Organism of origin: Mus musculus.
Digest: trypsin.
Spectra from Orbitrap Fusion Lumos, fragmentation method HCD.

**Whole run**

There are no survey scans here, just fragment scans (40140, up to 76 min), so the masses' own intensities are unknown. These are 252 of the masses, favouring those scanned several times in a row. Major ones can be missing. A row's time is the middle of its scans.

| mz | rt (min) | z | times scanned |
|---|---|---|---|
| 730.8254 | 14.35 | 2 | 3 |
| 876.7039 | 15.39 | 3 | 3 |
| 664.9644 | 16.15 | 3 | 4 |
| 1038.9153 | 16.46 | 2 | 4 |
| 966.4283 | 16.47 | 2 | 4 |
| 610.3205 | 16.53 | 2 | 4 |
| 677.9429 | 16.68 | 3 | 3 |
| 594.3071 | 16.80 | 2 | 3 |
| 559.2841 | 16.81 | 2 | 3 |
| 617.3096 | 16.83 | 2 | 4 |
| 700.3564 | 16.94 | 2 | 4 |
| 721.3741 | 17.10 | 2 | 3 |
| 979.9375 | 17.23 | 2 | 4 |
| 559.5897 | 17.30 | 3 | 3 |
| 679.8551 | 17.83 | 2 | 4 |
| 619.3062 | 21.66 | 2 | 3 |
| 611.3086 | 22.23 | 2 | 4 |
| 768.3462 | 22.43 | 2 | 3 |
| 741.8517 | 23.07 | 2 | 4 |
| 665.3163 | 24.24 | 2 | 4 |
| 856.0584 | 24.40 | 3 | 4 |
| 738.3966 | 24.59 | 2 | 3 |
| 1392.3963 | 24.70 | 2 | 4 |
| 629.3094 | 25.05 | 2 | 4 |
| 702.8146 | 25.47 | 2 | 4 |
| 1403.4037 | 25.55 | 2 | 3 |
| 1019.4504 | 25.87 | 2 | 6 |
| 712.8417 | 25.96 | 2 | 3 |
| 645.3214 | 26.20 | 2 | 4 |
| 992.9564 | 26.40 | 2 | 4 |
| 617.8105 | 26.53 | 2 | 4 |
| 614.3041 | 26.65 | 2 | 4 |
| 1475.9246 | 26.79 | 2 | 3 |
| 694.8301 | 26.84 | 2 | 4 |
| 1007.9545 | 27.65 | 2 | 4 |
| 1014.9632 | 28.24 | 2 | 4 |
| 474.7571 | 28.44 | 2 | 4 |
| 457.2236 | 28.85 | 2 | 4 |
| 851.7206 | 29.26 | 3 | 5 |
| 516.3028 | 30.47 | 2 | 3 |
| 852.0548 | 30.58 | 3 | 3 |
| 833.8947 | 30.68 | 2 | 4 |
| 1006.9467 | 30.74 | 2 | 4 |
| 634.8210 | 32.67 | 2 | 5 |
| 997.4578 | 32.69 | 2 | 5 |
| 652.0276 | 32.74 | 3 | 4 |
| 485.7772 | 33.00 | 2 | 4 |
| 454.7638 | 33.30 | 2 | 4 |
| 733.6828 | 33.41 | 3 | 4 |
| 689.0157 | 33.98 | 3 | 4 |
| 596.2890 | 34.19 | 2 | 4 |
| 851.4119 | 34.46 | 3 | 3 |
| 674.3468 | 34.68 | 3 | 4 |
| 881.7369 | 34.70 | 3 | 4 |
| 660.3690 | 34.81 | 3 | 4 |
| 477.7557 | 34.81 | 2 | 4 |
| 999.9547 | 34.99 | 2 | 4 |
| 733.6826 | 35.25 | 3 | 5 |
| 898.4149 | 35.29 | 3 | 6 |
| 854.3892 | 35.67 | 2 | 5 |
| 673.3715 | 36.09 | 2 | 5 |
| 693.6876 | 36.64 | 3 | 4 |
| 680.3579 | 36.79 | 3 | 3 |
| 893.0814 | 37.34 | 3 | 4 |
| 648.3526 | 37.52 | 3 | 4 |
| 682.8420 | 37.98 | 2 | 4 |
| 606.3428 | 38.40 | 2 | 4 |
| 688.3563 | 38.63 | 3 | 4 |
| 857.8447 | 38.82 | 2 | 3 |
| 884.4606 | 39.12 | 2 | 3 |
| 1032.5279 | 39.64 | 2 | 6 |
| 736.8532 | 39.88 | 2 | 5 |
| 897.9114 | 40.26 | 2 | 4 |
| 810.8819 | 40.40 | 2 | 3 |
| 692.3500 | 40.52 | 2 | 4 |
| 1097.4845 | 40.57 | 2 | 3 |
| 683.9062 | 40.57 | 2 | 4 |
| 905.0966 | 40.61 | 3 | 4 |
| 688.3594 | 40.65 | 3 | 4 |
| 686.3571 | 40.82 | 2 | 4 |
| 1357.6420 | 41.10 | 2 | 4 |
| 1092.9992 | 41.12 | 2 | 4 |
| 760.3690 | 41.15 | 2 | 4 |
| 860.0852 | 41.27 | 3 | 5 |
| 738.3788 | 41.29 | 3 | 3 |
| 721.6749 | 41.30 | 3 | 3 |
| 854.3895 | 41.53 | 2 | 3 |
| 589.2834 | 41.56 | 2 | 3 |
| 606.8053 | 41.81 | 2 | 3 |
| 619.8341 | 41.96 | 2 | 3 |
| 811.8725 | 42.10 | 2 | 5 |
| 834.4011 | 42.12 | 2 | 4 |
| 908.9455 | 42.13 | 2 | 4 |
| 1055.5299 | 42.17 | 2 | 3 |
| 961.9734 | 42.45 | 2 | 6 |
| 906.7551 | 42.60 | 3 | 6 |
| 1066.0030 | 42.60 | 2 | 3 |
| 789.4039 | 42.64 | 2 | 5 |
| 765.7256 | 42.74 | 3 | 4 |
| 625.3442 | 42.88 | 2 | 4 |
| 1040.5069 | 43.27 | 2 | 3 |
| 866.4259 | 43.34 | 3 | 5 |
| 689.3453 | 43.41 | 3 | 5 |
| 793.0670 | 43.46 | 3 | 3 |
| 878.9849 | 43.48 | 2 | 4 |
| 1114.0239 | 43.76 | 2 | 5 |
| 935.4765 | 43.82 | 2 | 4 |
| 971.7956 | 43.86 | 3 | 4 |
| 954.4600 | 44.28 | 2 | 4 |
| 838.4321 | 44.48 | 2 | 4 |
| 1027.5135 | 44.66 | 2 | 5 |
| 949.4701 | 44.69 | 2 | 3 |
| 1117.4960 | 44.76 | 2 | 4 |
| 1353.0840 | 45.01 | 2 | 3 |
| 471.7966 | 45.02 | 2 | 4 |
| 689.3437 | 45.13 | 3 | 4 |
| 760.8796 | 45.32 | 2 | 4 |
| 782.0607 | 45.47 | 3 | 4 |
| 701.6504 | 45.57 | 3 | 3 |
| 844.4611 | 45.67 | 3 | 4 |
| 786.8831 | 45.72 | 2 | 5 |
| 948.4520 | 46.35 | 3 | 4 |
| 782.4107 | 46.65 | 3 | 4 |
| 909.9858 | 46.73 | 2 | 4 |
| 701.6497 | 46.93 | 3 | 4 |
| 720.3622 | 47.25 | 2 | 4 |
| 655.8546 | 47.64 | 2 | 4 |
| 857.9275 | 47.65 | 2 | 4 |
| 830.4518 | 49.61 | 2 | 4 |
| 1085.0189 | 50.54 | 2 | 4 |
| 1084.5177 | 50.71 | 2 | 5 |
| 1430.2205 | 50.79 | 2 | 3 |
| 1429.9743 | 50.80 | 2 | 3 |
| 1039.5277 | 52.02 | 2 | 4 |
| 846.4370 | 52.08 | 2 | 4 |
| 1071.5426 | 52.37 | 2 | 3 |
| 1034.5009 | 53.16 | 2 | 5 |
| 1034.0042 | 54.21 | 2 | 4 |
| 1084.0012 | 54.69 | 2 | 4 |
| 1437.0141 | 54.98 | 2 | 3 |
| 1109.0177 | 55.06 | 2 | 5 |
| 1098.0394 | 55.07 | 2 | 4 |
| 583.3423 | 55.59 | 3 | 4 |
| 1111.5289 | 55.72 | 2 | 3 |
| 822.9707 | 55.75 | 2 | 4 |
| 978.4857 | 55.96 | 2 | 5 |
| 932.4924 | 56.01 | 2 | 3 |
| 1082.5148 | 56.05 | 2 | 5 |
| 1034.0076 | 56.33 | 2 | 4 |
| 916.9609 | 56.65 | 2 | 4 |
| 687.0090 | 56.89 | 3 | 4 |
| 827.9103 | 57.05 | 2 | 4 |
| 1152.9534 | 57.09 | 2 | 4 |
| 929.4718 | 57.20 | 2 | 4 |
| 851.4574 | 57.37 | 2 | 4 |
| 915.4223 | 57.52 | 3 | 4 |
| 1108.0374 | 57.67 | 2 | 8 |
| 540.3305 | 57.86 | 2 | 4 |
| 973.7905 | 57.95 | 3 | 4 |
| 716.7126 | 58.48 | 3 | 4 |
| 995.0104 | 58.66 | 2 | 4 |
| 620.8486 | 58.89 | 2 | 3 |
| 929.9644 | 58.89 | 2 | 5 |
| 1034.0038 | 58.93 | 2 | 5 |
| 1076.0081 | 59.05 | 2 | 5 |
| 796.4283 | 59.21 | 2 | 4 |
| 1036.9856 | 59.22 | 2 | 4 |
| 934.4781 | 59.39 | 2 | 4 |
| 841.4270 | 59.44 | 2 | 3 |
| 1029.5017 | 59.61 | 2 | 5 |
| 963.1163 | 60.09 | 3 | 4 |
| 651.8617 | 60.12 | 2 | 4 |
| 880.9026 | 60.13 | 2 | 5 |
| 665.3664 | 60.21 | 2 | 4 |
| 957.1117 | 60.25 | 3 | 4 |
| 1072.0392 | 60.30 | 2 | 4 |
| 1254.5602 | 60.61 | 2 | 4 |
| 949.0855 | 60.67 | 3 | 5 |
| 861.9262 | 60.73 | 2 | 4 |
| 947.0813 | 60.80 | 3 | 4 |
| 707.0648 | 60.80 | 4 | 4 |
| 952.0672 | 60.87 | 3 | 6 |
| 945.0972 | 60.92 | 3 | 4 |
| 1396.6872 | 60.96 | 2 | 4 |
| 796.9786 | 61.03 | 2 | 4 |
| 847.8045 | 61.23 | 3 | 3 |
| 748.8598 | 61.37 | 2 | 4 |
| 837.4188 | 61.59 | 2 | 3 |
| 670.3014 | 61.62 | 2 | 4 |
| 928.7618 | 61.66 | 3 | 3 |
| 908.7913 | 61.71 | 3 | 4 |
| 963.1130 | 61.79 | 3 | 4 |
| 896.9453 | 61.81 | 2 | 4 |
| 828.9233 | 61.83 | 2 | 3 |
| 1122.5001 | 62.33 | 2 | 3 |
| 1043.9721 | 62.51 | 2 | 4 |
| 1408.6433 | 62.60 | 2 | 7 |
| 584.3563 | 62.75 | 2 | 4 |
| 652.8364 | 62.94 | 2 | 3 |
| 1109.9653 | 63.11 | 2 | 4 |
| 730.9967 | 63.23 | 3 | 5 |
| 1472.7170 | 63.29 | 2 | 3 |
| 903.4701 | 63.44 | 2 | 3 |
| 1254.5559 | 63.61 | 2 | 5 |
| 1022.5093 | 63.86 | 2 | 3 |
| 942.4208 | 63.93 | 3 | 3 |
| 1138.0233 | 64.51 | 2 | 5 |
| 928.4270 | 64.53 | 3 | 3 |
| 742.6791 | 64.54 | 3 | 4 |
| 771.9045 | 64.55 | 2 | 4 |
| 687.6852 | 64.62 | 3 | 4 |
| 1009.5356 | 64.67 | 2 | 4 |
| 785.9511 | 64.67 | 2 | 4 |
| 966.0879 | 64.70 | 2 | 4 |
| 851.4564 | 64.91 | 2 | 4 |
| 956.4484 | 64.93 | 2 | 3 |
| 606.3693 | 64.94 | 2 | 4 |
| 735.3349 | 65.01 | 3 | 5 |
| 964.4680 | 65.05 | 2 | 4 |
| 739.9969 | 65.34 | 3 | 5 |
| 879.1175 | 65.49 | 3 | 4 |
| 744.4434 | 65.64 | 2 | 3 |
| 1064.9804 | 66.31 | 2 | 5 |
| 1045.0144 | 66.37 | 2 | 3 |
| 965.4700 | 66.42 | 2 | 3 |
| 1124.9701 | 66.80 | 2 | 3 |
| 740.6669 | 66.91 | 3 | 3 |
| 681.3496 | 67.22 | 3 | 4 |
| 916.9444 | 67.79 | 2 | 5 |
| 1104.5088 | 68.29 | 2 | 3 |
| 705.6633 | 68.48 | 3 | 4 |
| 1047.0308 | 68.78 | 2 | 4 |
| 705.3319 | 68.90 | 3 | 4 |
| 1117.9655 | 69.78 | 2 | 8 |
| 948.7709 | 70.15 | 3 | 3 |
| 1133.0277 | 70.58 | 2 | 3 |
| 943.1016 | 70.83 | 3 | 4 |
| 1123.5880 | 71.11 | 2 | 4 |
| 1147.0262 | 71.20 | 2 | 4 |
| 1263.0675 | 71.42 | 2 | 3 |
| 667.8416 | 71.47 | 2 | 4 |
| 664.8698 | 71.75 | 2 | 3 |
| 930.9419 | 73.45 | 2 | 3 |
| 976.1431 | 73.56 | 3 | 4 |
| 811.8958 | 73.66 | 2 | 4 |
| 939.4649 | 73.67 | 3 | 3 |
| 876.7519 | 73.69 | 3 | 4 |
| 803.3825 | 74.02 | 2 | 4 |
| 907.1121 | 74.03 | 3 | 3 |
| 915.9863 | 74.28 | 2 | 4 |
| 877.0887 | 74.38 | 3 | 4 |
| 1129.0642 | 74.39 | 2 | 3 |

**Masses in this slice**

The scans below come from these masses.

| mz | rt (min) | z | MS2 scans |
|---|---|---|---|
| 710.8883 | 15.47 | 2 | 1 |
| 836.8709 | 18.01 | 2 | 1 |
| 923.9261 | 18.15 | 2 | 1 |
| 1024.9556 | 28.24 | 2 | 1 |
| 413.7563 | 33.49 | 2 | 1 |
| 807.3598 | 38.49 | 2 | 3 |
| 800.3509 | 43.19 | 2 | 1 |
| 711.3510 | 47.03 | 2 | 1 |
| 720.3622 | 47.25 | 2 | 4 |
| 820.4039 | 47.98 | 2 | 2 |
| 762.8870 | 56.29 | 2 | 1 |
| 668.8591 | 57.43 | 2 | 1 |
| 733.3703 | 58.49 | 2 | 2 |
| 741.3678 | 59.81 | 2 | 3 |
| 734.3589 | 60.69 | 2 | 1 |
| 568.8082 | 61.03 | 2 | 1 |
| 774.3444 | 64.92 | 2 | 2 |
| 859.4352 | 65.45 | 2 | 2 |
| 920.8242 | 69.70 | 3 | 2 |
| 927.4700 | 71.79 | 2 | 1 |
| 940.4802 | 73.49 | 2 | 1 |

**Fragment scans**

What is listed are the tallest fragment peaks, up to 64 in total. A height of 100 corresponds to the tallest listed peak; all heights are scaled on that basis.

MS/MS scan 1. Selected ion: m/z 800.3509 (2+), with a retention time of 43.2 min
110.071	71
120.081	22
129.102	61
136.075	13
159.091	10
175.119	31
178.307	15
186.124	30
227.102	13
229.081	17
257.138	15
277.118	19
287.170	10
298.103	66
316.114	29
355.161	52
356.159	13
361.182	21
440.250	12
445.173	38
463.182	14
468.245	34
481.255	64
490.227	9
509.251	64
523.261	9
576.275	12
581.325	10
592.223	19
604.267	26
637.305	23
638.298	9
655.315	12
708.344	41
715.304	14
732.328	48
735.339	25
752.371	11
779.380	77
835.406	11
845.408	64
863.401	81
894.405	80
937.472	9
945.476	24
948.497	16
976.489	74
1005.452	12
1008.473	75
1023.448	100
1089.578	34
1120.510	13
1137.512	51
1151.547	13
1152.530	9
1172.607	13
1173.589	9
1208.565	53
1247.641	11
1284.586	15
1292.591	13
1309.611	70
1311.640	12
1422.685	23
Marked peaks:
Imm-F: 120.081
Imm-Y: 136.075
y1: 175.119
b2: 229.081
b3-H2O: 298.103
b3: 316.114
y3: 361.182
b4-H2O: 445.173
b4: 463.182
y4: 490.227
b5: 592.223
y5: 604.267
y6-NH3: 715.304
y6: 732.328
y7: 845.408
y8: 1008.473
y9: 1137.512
y10: 1284.586
Candidate: [Formyl]-EASFEYLQNEGER
P(correct): 90%

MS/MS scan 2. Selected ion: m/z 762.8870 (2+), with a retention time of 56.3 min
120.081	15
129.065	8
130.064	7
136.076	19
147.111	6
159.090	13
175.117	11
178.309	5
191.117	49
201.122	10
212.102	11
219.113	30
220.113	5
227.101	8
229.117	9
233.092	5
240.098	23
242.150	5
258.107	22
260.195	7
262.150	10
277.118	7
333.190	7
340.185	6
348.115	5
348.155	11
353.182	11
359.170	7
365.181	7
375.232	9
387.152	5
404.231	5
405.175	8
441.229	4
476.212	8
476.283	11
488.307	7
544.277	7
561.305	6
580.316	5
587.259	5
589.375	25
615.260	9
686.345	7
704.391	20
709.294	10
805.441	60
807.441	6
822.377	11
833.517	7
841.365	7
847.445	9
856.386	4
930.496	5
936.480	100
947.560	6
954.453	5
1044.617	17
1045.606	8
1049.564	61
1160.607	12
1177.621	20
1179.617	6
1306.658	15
Marked peaks:
Imm-F: 120.081
y1: 175.117
a2: 191.117
internal-LS: 201.122
b2: 219.113
internal-DL: 229.117
internal-EQ-H2O: 240.098
internal-QL: 242.150
internal-EQ: 258.107
y2: 262.150
internal-FE: 277.118
b3: 348.155
y3: 375.232
internal-FEQ: 405.175
b4: 476.212
y4: 476.283
y10-H2O^2: 580.316
y6: 704.391
y7: 805.441
y8: 936.480
y9: 1049.564
y10-NH3: 1160.607
y10: 1177.621
y11: 1306.658
Candidate: AFEQLMTDLTLSR
P(correct): 99%

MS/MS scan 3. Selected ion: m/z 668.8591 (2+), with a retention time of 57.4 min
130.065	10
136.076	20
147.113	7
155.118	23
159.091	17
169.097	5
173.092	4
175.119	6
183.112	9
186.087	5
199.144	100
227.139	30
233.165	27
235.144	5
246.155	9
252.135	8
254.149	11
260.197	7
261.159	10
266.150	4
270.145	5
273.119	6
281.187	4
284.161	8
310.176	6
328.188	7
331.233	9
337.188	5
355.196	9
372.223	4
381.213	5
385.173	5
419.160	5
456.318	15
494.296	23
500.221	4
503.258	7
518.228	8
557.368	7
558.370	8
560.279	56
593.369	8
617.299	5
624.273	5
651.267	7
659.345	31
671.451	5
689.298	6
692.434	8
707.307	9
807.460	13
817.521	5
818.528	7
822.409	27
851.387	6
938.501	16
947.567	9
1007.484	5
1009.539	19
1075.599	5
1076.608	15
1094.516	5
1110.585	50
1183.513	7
Marked peaks:
Imm-Y: 136.076
y1: 147.113
internal-TA: 173.092
a2: 199.144
b2: 227.139
y2: 260.197
b3-H2O: 310.176
b3: 328.188
y3: 331.233
b4-H2O: 381.213
internal-TAMD: 419.160
y4: 494.296
y5: 593.369
y6: 692.434
y7: 807.460
y8: 938.501
y9: 1009.539
y10: 1110.585
Candidate: [Delta:H(2)C(2)]-TVTAMDVVYALK
P(correct): 70%

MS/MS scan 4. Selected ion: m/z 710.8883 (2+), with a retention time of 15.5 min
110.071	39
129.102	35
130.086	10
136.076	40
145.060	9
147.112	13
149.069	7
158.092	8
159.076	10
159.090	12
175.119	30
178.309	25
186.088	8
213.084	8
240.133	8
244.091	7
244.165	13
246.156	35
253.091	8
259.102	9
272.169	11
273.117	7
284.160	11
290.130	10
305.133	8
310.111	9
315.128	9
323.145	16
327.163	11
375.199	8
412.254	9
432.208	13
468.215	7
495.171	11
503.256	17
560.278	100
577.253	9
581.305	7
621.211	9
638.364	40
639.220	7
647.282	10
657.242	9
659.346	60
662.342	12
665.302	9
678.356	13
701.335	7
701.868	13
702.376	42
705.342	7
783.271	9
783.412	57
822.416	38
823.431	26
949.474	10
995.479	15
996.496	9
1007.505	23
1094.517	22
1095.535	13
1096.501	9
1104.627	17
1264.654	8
Marked peaks:
y1-NH3: 158.092
y1: 175.119
y2: 246.156
internal-PSAA: 327.163
y6-NH3: 581.305
b6: 638.364
b7-NH3: 678.356
precursor-H2O^2: 701.868
precursor-NH3^2: 702.376
y8: 783.412
b8: 823.431
y10: 995.479
y13: 1264.654
Candidate: RVAVPN[Deamidated]GQPPSAAR
P(correct): 70%

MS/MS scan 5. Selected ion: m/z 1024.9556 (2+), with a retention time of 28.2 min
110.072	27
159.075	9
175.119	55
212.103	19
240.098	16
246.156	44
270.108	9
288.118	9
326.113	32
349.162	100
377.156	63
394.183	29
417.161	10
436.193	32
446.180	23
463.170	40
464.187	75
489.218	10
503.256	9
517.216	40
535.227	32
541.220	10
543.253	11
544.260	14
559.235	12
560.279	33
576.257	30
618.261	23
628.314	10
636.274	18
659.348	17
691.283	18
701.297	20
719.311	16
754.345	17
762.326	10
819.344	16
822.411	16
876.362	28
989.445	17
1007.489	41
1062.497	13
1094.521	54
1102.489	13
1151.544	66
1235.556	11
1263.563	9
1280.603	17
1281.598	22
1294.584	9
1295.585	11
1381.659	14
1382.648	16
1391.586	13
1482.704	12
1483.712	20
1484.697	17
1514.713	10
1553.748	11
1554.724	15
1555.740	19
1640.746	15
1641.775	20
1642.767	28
Marked peaks:
y1: 175.119
y2: 246.156
y5-NH3: 543.253
y5: 560.279
Candidate: YMELEQ[Deamidated]RYM[Oxidation]DLAENAR
P(correct): 25%
Close rivals: YMELEQRYM[Oxidation]DLAENAR selected as M+1 (prob. 10%)
The extra dalton could be deamidation or an isotope peak.

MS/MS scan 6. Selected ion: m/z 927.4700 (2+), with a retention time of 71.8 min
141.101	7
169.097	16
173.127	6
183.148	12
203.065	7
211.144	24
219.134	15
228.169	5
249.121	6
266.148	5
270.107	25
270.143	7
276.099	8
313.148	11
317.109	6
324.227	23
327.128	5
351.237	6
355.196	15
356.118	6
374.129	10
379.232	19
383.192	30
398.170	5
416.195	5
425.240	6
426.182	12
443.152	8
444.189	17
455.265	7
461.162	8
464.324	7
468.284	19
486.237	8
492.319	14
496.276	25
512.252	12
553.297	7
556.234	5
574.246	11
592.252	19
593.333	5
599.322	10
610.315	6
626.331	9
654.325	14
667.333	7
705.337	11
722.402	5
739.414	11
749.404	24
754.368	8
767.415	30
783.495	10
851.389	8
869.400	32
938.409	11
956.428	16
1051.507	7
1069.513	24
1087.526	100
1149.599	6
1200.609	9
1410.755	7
Marked peaks:
y2: 219.134
internal-PAP: 266.148
internal-PGD: 270.107
b3: 276.099
internal-GSPA: 313.148
internal-GGSD: 317.109
internal-PLL: 324.227
internal-PAPL: 379.232
internal-LPGD: 383.192
a5: 416.195
b5-H2O: 426.182
b5: 444.189
internal-PAPLL: 492.319
internal-PGDLL: 496.276
internal-PGDLLG: 553.297
y7-H2O: 574.246
y7: 592.252
a7: 626.331
b7: 654.325
y8: 705.337
a8: 739.414
b8-H2O: 749.404
b8: 767.415
y12-H2O: 1069.513
y12: 1087.526
b12: 1149.599
y13: 1200.609
y15: 1410.755
Candidate: MGSPAPLLPGDLLGGGSDSI
P(correct): 90%

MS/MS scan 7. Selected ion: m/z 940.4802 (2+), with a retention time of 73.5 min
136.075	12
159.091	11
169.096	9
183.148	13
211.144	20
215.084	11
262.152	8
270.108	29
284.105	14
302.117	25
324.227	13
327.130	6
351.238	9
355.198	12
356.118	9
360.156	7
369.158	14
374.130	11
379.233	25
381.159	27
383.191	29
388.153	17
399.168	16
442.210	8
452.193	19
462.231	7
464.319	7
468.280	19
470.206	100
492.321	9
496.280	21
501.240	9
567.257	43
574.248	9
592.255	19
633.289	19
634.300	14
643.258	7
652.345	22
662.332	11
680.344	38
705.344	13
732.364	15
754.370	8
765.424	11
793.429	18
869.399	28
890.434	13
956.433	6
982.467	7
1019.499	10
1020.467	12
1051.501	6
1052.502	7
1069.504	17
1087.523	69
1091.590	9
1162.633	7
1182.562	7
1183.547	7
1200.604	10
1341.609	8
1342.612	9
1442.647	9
Marked peaks:
internal-PA: 169.096
internal-PL-CO: 183.148
internal-PL: 211.144
b2: 215.084
internal-PGD: 270.108
b3-H2O: 284.105
b3: 302.117
internal-PLL: 324.227
internal-PAPL: 379.233
b4-H2O: 381.159
internal-LPGD: 383.191
b4: 399.168
a5: 442.210
b5-H2O: 452.193
b5: 470.206
b6: 567.257
y7-H2O: 574.248
y7: 592.255
a7: 652.345
b7-H2O: 662.332
b7: 680.344
y8: 705.344
b8: 793.429
y12-H2O: 1069.504
y12: 1087.523
y13: 1200.604
Candidate: [Delta:H(2)C(2)]-MGSPAPLLPGDLLGGGSDSI
P(correct): 40%

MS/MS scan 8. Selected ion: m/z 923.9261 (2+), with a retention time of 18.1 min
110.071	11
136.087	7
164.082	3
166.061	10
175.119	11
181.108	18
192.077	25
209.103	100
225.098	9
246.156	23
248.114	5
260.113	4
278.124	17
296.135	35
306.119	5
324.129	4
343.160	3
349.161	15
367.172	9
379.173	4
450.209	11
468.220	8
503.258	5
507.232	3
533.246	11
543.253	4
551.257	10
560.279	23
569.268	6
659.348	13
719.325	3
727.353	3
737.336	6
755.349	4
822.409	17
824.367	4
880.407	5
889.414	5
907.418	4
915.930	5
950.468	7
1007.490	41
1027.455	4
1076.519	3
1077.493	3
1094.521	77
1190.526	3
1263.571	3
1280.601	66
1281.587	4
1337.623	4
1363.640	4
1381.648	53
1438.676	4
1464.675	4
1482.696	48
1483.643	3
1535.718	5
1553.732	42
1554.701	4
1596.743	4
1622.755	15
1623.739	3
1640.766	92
Marked peaks:
Imm-H: 110.071
y1: 175.119
y2: 246.156
b3-H2O: 278.124
b3: 296.135
b7: 824.367
y10-NH3: 1263.571
y10: 1280.601
Candidate: ASHRDQEWYDAEIAR
P(correct): 90%

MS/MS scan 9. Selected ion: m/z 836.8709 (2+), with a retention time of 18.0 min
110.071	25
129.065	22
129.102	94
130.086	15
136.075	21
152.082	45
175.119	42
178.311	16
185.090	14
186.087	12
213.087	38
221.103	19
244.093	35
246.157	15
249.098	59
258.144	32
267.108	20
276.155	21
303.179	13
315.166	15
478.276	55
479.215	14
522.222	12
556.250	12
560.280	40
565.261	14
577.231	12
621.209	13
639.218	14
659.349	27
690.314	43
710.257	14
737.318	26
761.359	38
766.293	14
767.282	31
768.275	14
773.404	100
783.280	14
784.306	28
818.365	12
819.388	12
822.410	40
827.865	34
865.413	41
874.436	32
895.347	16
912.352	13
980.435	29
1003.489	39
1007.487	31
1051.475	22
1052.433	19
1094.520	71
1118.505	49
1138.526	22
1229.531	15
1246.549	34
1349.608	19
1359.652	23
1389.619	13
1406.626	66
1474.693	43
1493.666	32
Marked peaks:
Imm-H: 110.071
a1: 152.082
y1: 175.119
b2-H2O: 249.098
b2: 267.108
y4: 478.276
y6-NH3: 690.314
y7-NH3: 761.359
precursor-H2O^2: 827.865
y8: 865.413
b9: 895.347
y9: 980.435
y10: 1051.475
y11: 1138.526
y13: 1349.608
y14-NH3: 1389.619
y14: 1406.626
y15: 1493.666
Candidate: [Acetyl]-HSGPNSADSANDGFVR
P(correct): 80%

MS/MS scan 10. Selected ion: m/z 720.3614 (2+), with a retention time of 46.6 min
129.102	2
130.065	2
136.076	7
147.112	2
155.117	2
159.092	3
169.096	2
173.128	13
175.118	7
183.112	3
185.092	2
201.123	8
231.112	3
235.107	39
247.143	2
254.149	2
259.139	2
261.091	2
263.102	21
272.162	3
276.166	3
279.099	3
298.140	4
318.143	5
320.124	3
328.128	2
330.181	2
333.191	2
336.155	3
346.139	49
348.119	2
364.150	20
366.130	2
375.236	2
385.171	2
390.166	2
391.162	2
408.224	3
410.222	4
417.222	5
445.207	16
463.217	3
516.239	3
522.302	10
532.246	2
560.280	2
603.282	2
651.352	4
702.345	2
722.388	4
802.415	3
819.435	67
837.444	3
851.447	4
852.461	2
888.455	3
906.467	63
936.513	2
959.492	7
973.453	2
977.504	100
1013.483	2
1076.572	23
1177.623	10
Marked peaks:
internal-PA: 169.096
internal-TV-CO: 173.128
y1: 175.118
internal-TV-H2O: 183.112
internal-SP: 185.092
internal-TV: 201.123
a2: 235.107
internal-FV: 247.143
internal-TVA-H2O: 254.149
y2-NH3: 259.139
b2: 263.102
internal-TVA: 272.162
y2: 276.166
internal-PAE: 298.140
a3: 336.155
b3-H2O: 346.139
b3: 364.150
y3: 375.236
internal-SPAE: 385.171
y7^2: 410.222
b4-H2O: 445.207
b4: 463.217
y4: 522.302
b6-H2O: 603.282
y5: 651.352
y6: 722.388
y7-NH3: 802.415
y7: 819.435
y8-H2O: 888.455
y8: 906.467
y9-H2O: 959.492
y9: 977.504
y10: 1076.572
y11: 1177.623
Candidate: DFTVASPAEFVTR
P(correct): 99%

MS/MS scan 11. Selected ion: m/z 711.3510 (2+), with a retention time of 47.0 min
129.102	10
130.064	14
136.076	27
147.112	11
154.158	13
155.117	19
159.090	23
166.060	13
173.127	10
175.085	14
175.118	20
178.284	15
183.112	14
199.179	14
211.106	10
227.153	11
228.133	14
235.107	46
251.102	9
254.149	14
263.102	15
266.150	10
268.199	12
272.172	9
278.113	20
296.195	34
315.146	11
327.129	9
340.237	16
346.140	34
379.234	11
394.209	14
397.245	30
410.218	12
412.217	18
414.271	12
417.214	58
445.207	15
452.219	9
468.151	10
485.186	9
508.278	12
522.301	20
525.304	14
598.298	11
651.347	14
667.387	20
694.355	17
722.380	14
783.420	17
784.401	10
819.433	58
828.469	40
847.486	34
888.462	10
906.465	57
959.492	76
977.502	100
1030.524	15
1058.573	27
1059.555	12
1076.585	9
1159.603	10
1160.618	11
Relative to scan 10, this peptide measures about 18.02 Da lighter. The peaks in common include scan 10's y1, y4, y5, y6, y7, y7^2, y8 and y9. Moved by the same mass: scan 10's b4 to 445.207, y11 to 1159.603.
Marked peaks:
internal-T[Dehydrated]V-CO: 155.117
y1: 175.118
internal-T[Dehydrated]V: 183.112
a2: 235.107
internal-T[Dehydrated]VA: 254.149
b2: 263.102
b3: 346.140
y7^2: 410.218
a4: 417.214
b4: 445.207
y4: 522.301
y5: 651.347
y6: 722.380
y7: 819.433
y8-H2O: 888.462
y8: 906.465
y9-H2O: 959.492
y9: 977.502
y11: 1159.603
Candidate: DFT[Dehydrated]VASPAEFVTR
P(correct): 80%

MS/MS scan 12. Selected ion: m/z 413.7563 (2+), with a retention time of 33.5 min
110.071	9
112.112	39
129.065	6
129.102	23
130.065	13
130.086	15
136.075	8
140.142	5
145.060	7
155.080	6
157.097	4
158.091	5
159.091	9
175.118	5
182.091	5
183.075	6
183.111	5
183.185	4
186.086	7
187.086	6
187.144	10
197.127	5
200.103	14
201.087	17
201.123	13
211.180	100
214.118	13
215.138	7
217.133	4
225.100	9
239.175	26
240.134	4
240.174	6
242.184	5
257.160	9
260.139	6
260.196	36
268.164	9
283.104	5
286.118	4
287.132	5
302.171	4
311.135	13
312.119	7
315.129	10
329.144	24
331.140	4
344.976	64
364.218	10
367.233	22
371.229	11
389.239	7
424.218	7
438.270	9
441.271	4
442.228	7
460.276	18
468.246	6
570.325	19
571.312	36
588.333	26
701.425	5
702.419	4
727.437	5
Marked peaks: -
Candidate: no peptide assigned

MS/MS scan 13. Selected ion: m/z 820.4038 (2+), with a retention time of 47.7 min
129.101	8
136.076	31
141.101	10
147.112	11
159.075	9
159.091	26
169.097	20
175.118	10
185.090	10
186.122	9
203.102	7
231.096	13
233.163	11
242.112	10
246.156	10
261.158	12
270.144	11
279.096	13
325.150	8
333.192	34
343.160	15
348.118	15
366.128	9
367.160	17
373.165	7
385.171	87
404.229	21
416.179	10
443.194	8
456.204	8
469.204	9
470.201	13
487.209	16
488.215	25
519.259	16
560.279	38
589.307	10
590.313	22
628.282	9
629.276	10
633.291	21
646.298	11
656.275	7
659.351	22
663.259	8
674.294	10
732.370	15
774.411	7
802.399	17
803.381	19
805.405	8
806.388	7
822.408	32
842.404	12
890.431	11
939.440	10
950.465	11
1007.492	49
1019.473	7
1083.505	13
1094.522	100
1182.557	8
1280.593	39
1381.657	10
Marked peaks: -
Candidate: no peptide assigned

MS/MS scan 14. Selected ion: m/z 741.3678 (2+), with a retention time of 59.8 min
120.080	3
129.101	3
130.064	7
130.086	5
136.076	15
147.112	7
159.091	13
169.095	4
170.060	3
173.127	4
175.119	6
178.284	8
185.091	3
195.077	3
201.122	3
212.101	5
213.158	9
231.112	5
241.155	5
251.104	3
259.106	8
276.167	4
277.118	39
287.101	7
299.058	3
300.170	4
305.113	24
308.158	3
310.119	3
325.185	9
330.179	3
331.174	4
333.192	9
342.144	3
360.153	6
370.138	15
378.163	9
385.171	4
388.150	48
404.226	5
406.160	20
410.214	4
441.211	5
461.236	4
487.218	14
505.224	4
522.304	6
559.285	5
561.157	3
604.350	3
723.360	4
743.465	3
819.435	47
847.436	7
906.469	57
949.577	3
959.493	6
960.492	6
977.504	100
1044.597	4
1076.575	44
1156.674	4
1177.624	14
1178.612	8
Compared with scan 10, this peptide measures about 42.01 Da heavier. Recurring here: scan 10's y1, y2, y4, y7, y8, y9, y10 and y11. Shifted by that mass: scan 10's b2 to 305.113, b3 to 406.160, b4 to 505.224.
Marked peaks:
Imm-F: 120.080
internal-PA: 169.095
internal-TV-CO: 173.127
y1: 175.119
internal-SP: 185.091
internal-TV: 201.122
y2: 276.167
a2: 277.118
b2-H2O: 287.101
b2: 305.113
a3: 378.163
internal-SPAE: 385.171
b3-H2O: 388.150
b3: 406.160
b4-H2O: 487.218
b4: 505.224
y4: 522.304
y7: 819.435
y8: 906.469
y9-H2O: 959.493
y9-H2O 13C: 960.492
y9: 977.504
y10: 1076.575
y11: 1177.624
Candidate: [Acetyl]-DFTVASPAEFVTR
P(correct): 70%

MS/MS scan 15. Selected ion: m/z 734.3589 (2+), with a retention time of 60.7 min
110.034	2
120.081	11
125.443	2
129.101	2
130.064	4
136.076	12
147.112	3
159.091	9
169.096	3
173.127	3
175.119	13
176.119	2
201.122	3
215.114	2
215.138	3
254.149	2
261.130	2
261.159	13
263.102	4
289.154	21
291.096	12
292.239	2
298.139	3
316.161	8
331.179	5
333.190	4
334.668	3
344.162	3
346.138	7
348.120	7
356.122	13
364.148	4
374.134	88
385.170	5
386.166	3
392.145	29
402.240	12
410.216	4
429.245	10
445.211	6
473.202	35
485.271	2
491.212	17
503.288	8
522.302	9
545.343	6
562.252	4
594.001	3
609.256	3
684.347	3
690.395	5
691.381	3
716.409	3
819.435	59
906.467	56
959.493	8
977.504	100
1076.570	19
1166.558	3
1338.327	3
Relative to scan 10, this peptide measures about 27.99 Da heavier. The peaks in common include scan 10's y1, y4, y7, y8, y9 and y10. Shifted by that mass: that scan's b2 to 291.096, b3 to 392.145, b4 to 491.212.
Marked peaks:
Imm-F: 120.081
internal-PA: 169.096
internal-TV-CO: 173.127
y1: 175.119
internal-TV: 201.122
a2: 263.102
b2: 291.096
internal-PAE: 298.139
a3: 364.148
b3-H2O: 374.134
internal-SPAE: 385.170
b3: 392.145
b4-H2O: 473.202
b4: 491.212
y4: 522.302
b5: 562.252
y7: 819.435
y8: 906.467
y9-H2O: 959.493
y9: 977.504
y10: 1076.570
Candidate: [Formyl]-DFTVASPAEFVTR
P(correct): 85%

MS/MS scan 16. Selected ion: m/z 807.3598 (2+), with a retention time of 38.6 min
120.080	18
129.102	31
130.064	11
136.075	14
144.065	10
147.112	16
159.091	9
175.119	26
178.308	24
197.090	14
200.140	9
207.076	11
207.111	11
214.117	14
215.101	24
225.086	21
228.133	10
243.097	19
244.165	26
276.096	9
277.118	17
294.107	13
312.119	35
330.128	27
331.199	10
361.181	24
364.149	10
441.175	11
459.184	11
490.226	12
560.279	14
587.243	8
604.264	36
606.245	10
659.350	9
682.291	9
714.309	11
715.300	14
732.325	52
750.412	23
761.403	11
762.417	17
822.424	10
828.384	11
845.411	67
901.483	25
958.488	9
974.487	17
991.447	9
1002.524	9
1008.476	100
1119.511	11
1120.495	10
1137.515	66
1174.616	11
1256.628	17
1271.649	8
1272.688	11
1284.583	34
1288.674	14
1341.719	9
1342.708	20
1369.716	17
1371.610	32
Compared with scan 1, this peptide measures about 14.02 Da heavier. Recurring here: scan 1's y3, y4, y5, y6, y7, y8, y9 and y10. Shifted by that mass: scan 1's b2 to 243.097, b3 to 330.128, b5 to 606.245.
Marked peaks:
Imm-F: 120.080
Imm-Y: 136.075
a1: 144.065
y1: 175.119
a2: 215.101
b2-H2O: 225.086
b2: 243.097
internal-FE: 277.118
b3-H2O: 312.119
b3: 330.128
y3: 361.181
internal-SFE: 364.149
b4-H2O: 459.184
y4: 490.226
y5-NH3: 587.243
y5: 604.264
b5: 606.245
y6-H2O: 714.309
y6-NH3: 715.300
y6: 732.325
y7-NH3: 828.384
y7: 845.411
y8-NH3: 991.447
y8: 1008.476
y9-H2O: 1119.511
y9-NH3: 1120.495
y9: 1137.515
y10: 1284.583
y11: 1371.610
Candidate: [Acetyl]-EASFEYLQNEGER
P(correct): 85%

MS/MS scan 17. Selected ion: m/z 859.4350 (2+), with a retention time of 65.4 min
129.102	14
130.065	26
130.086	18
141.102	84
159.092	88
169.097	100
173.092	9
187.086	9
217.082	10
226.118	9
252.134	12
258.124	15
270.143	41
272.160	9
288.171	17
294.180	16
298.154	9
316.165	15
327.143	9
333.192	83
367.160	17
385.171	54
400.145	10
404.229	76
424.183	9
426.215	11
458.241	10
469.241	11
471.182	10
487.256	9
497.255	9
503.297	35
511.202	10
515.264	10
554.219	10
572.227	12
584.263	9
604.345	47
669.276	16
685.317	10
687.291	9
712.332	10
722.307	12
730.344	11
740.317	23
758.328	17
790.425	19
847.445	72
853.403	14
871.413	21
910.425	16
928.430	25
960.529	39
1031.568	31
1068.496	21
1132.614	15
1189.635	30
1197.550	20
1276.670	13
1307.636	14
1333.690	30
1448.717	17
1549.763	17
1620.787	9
Marked peaks:
y1-H2O: 129.102
y1-NH3: 130.086
a2: 141.102
Imm-W: 159.092
b2: 169.097
internal-AT: 173.092
internal-TD: 217.082
b3-H2O: 252.134
internal-AW: 258.124
b3: 270.143
internal-TVA: 272.160
y2-NH3: 316.165
y2: 333.192
b4-H2O: 367.160
b4: 385.171
y3: 404.229
b5-H2O: 424.183
internal-LGWT: 458.241
y4: 503.297
y5: 604.345
b8: 687.291
b9-H2O: 740.317
b9: 758.328
y6: 790.425
y7: 847.445
b10-H2O: 853.403
b10: 871.413
b11-H2O: 910.425
b11: 928.430
y8: 960.529
y9: 1031.568
y10: 1132.614
y11: 1189.635
b13-H2O: 1197.550
y12: 1276.670
y13: 1333.690
y14: 1448.717
y15: 1549.763
y16: 1620.787
Candidate: PATDGSGTALGWTVAWK
P(correct): 99%

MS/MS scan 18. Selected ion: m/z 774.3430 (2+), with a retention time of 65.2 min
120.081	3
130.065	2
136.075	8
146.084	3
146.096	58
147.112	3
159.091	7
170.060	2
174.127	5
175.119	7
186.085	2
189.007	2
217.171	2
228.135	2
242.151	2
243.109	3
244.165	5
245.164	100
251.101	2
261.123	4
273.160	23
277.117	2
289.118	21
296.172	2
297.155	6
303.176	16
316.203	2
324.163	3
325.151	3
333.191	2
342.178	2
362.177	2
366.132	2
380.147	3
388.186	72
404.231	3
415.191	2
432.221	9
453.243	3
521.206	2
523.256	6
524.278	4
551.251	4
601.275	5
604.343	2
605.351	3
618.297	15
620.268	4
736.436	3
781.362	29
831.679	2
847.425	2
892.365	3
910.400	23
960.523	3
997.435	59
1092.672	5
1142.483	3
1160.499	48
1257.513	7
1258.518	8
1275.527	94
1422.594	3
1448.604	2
Marked peaks:
Imm-F: 120.081
Imm-Y: 136.075
Imm-W: 159.091
y1: 175.119
a2: 245.164
internal-YS: 251.101
b2: 273.160
y3: 303.176
internal-DYS: 366.132
internal-YSE: 380.147
b3: 388.186
y4-NH3: 415.191
y4: 432.221
a4: 523.256
b4: 551.251
y5-NH3: 601.275
y5: 618.297
b5-H2O: 620.268
y6: 781.362
y7: 910.400
y8: 997.435
y9-H2O: 1142.483
y9: 1160.499
y10-H2O: 1257.513
y10-H2O 13C: 1258.518
y10: 1275.527
y11: 1422.594
Candidate: [Delta:H(2)C(2)]-VFDYSEYWEGAR
P(correct): 80%

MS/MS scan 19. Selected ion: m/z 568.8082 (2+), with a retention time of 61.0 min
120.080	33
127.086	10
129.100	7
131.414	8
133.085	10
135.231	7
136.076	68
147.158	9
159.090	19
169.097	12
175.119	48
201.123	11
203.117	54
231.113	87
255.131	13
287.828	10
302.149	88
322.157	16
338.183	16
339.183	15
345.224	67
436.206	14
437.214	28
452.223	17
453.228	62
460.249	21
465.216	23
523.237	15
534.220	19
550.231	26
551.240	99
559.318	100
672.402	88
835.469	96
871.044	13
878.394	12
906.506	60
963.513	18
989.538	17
Marked peaks:
Imm-F: 120.080
Imm-Y: 136.076
y1: 175.119
a2: 203.117
b2: 231.113
b3: 302.149
y3: 345.224
a4: 437.214
y4: 460.249
b4: 465.216
y5: 559.318
y6: 672.402
y7: 835.469
y8: 906.506
y9: 963.513
Candidate: [Delta:H(2)C(2)]-FGAYIVDGLR
P(correct): 85%

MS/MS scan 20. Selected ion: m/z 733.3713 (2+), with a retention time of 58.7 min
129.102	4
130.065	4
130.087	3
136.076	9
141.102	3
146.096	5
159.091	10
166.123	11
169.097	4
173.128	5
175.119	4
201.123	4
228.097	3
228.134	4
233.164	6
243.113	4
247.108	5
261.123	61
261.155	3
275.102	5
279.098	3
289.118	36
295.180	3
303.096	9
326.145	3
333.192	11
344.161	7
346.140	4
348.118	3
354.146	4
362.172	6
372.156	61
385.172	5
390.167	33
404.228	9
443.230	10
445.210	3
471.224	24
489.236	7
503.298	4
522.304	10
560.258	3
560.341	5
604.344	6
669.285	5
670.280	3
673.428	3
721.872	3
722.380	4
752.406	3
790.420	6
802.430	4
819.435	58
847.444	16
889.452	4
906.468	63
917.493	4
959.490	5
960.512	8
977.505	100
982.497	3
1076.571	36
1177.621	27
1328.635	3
Relative to scan 10, this peptide measures about 26.02 Da heavier. Recurring here: that scan's y1, y4, y6, y7, y8, y9, y10 and y11. Moved by the same mass: scan 10's b2 to 289.118, b3 to 390.167, b4 to 489.236.
Marked peaks:
internal-PA-CO: 141.102
internal-PA: 169.097
internal-TV-CO: 173.128
y1: 175.119
internal-TV: 201.123
a2: 261.123
b2: 289.118
a3: 362.172
b3-H2O: 372.156
internal-SPAE: 385.172
b3: 390.167
internal-PAEF: 445.210
b4-H2O: 471.224
b4: 489.236
y4: 522.304
y6: 722.380
y7: 819.435
y8: 906.468
y9-H2O: 959.490
y9: 977.505
y10: 1076.571
y11: 1177.621
Candidate: [Delta:H(2)C(2)]-DFTVASPAEFVTR
P(correct): 80%

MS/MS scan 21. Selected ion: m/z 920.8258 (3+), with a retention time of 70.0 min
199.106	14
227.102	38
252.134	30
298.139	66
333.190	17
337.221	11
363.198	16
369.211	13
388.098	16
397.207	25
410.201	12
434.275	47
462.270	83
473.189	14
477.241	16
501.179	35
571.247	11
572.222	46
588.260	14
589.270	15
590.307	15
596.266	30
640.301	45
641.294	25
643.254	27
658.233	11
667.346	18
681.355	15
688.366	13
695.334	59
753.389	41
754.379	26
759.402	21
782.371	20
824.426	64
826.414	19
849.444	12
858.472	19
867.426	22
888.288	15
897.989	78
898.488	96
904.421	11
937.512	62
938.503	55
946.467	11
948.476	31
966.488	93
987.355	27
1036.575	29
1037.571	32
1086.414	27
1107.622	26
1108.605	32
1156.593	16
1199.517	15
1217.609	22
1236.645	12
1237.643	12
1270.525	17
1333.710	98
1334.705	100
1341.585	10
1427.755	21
Marked peaks:
internal-PPG: 252.134
internal-PEA: 298.139
y3: 363.198
b4: 369.211
internal-PEAV: 397.207
internal-PPSQ: 410.201
internal-PPGPL: 462.270
y4: 477.241
internal-PPSQGE: 596.266
y5: 640.301
y12^2: 667.346
b7: 681.355
y6: 753.389
y7: 824.426
b9: 867.426
y17^2: 897.989
y17^2 13C: 898.488
y8: 937.512
y18-H2O^2: 938.503
b10-H2O: 948.476
b10: 966.488
y9: 1036.575
y9 13C: 1037.571
y10: 1107.622
b13: 1217.609
y11: 1236.645
y11 13C: 1237.643
y12: 1333.710
y12 13C: 1334.705
b15: 1427.755
Candidate: LASPPSQGEVPPGPLPEAVLALYNSTR
P(correct): 99%

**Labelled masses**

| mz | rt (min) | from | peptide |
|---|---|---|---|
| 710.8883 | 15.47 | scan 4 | RVAVPN[Deamidated]GQPPSAAR (uncertain) |
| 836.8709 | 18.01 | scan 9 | [Acetyl]-HSGPNSADSANDGFVR (uncertain) |
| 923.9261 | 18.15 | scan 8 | ASHRDQEWYDAEIAR |
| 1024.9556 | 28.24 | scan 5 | YMELEQ[Deamidated]RYM[Oxidation]DLAENAR (only a guess) |
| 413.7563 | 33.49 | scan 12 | no label |
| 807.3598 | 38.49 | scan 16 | [Acetyl]-EASFEYLQNEGER |
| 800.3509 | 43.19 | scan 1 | [Formyl]-EASFEYLQNEGER |
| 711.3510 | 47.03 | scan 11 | DFT[Dehydrated]VASPAEFVTR (uncertain) |
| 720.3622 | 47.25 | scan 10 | DFTVASPAEFVTR |
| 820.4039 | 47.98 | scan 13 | no label |
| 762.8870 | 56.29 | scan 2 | AFEQLMTDLTLSR |
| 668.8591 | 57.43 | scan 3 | [Delta:H(2)C(2)]-TVTAMDVVYALK (uncertain) |
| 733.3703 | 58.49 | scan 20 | [Delta:H(2)C(2)]-DFTVASPAEFVTR (uncertain) |
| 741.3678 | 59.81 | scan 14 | [Acetyl]-DFTVASPAEFVTR (uncertain) |
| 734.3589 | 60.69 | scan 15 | [Formyl]-DFTVASPAEFVTR |
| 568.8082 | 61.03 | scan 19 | [Delta:H(2)C(2)]-FGAYIVDGLR |
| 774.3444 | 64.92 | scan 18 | [Delta:H(2)C(2)]-VFDYSEYWEGAR (uncertain) |
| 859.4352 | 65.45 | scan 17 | PATDGSGTALGWTVAWK |
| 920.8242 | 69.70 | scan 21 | LASPPSQGEVPPGPLPEAVLALYNSTR |
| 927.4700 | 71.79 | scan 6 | MGSPAPLLPGDLLGGGSDSI |
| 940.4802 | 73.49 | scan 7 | [Delta:H(2)C(2)]-MGSPAPLLPGDLLGGGSDSI (only a guess) |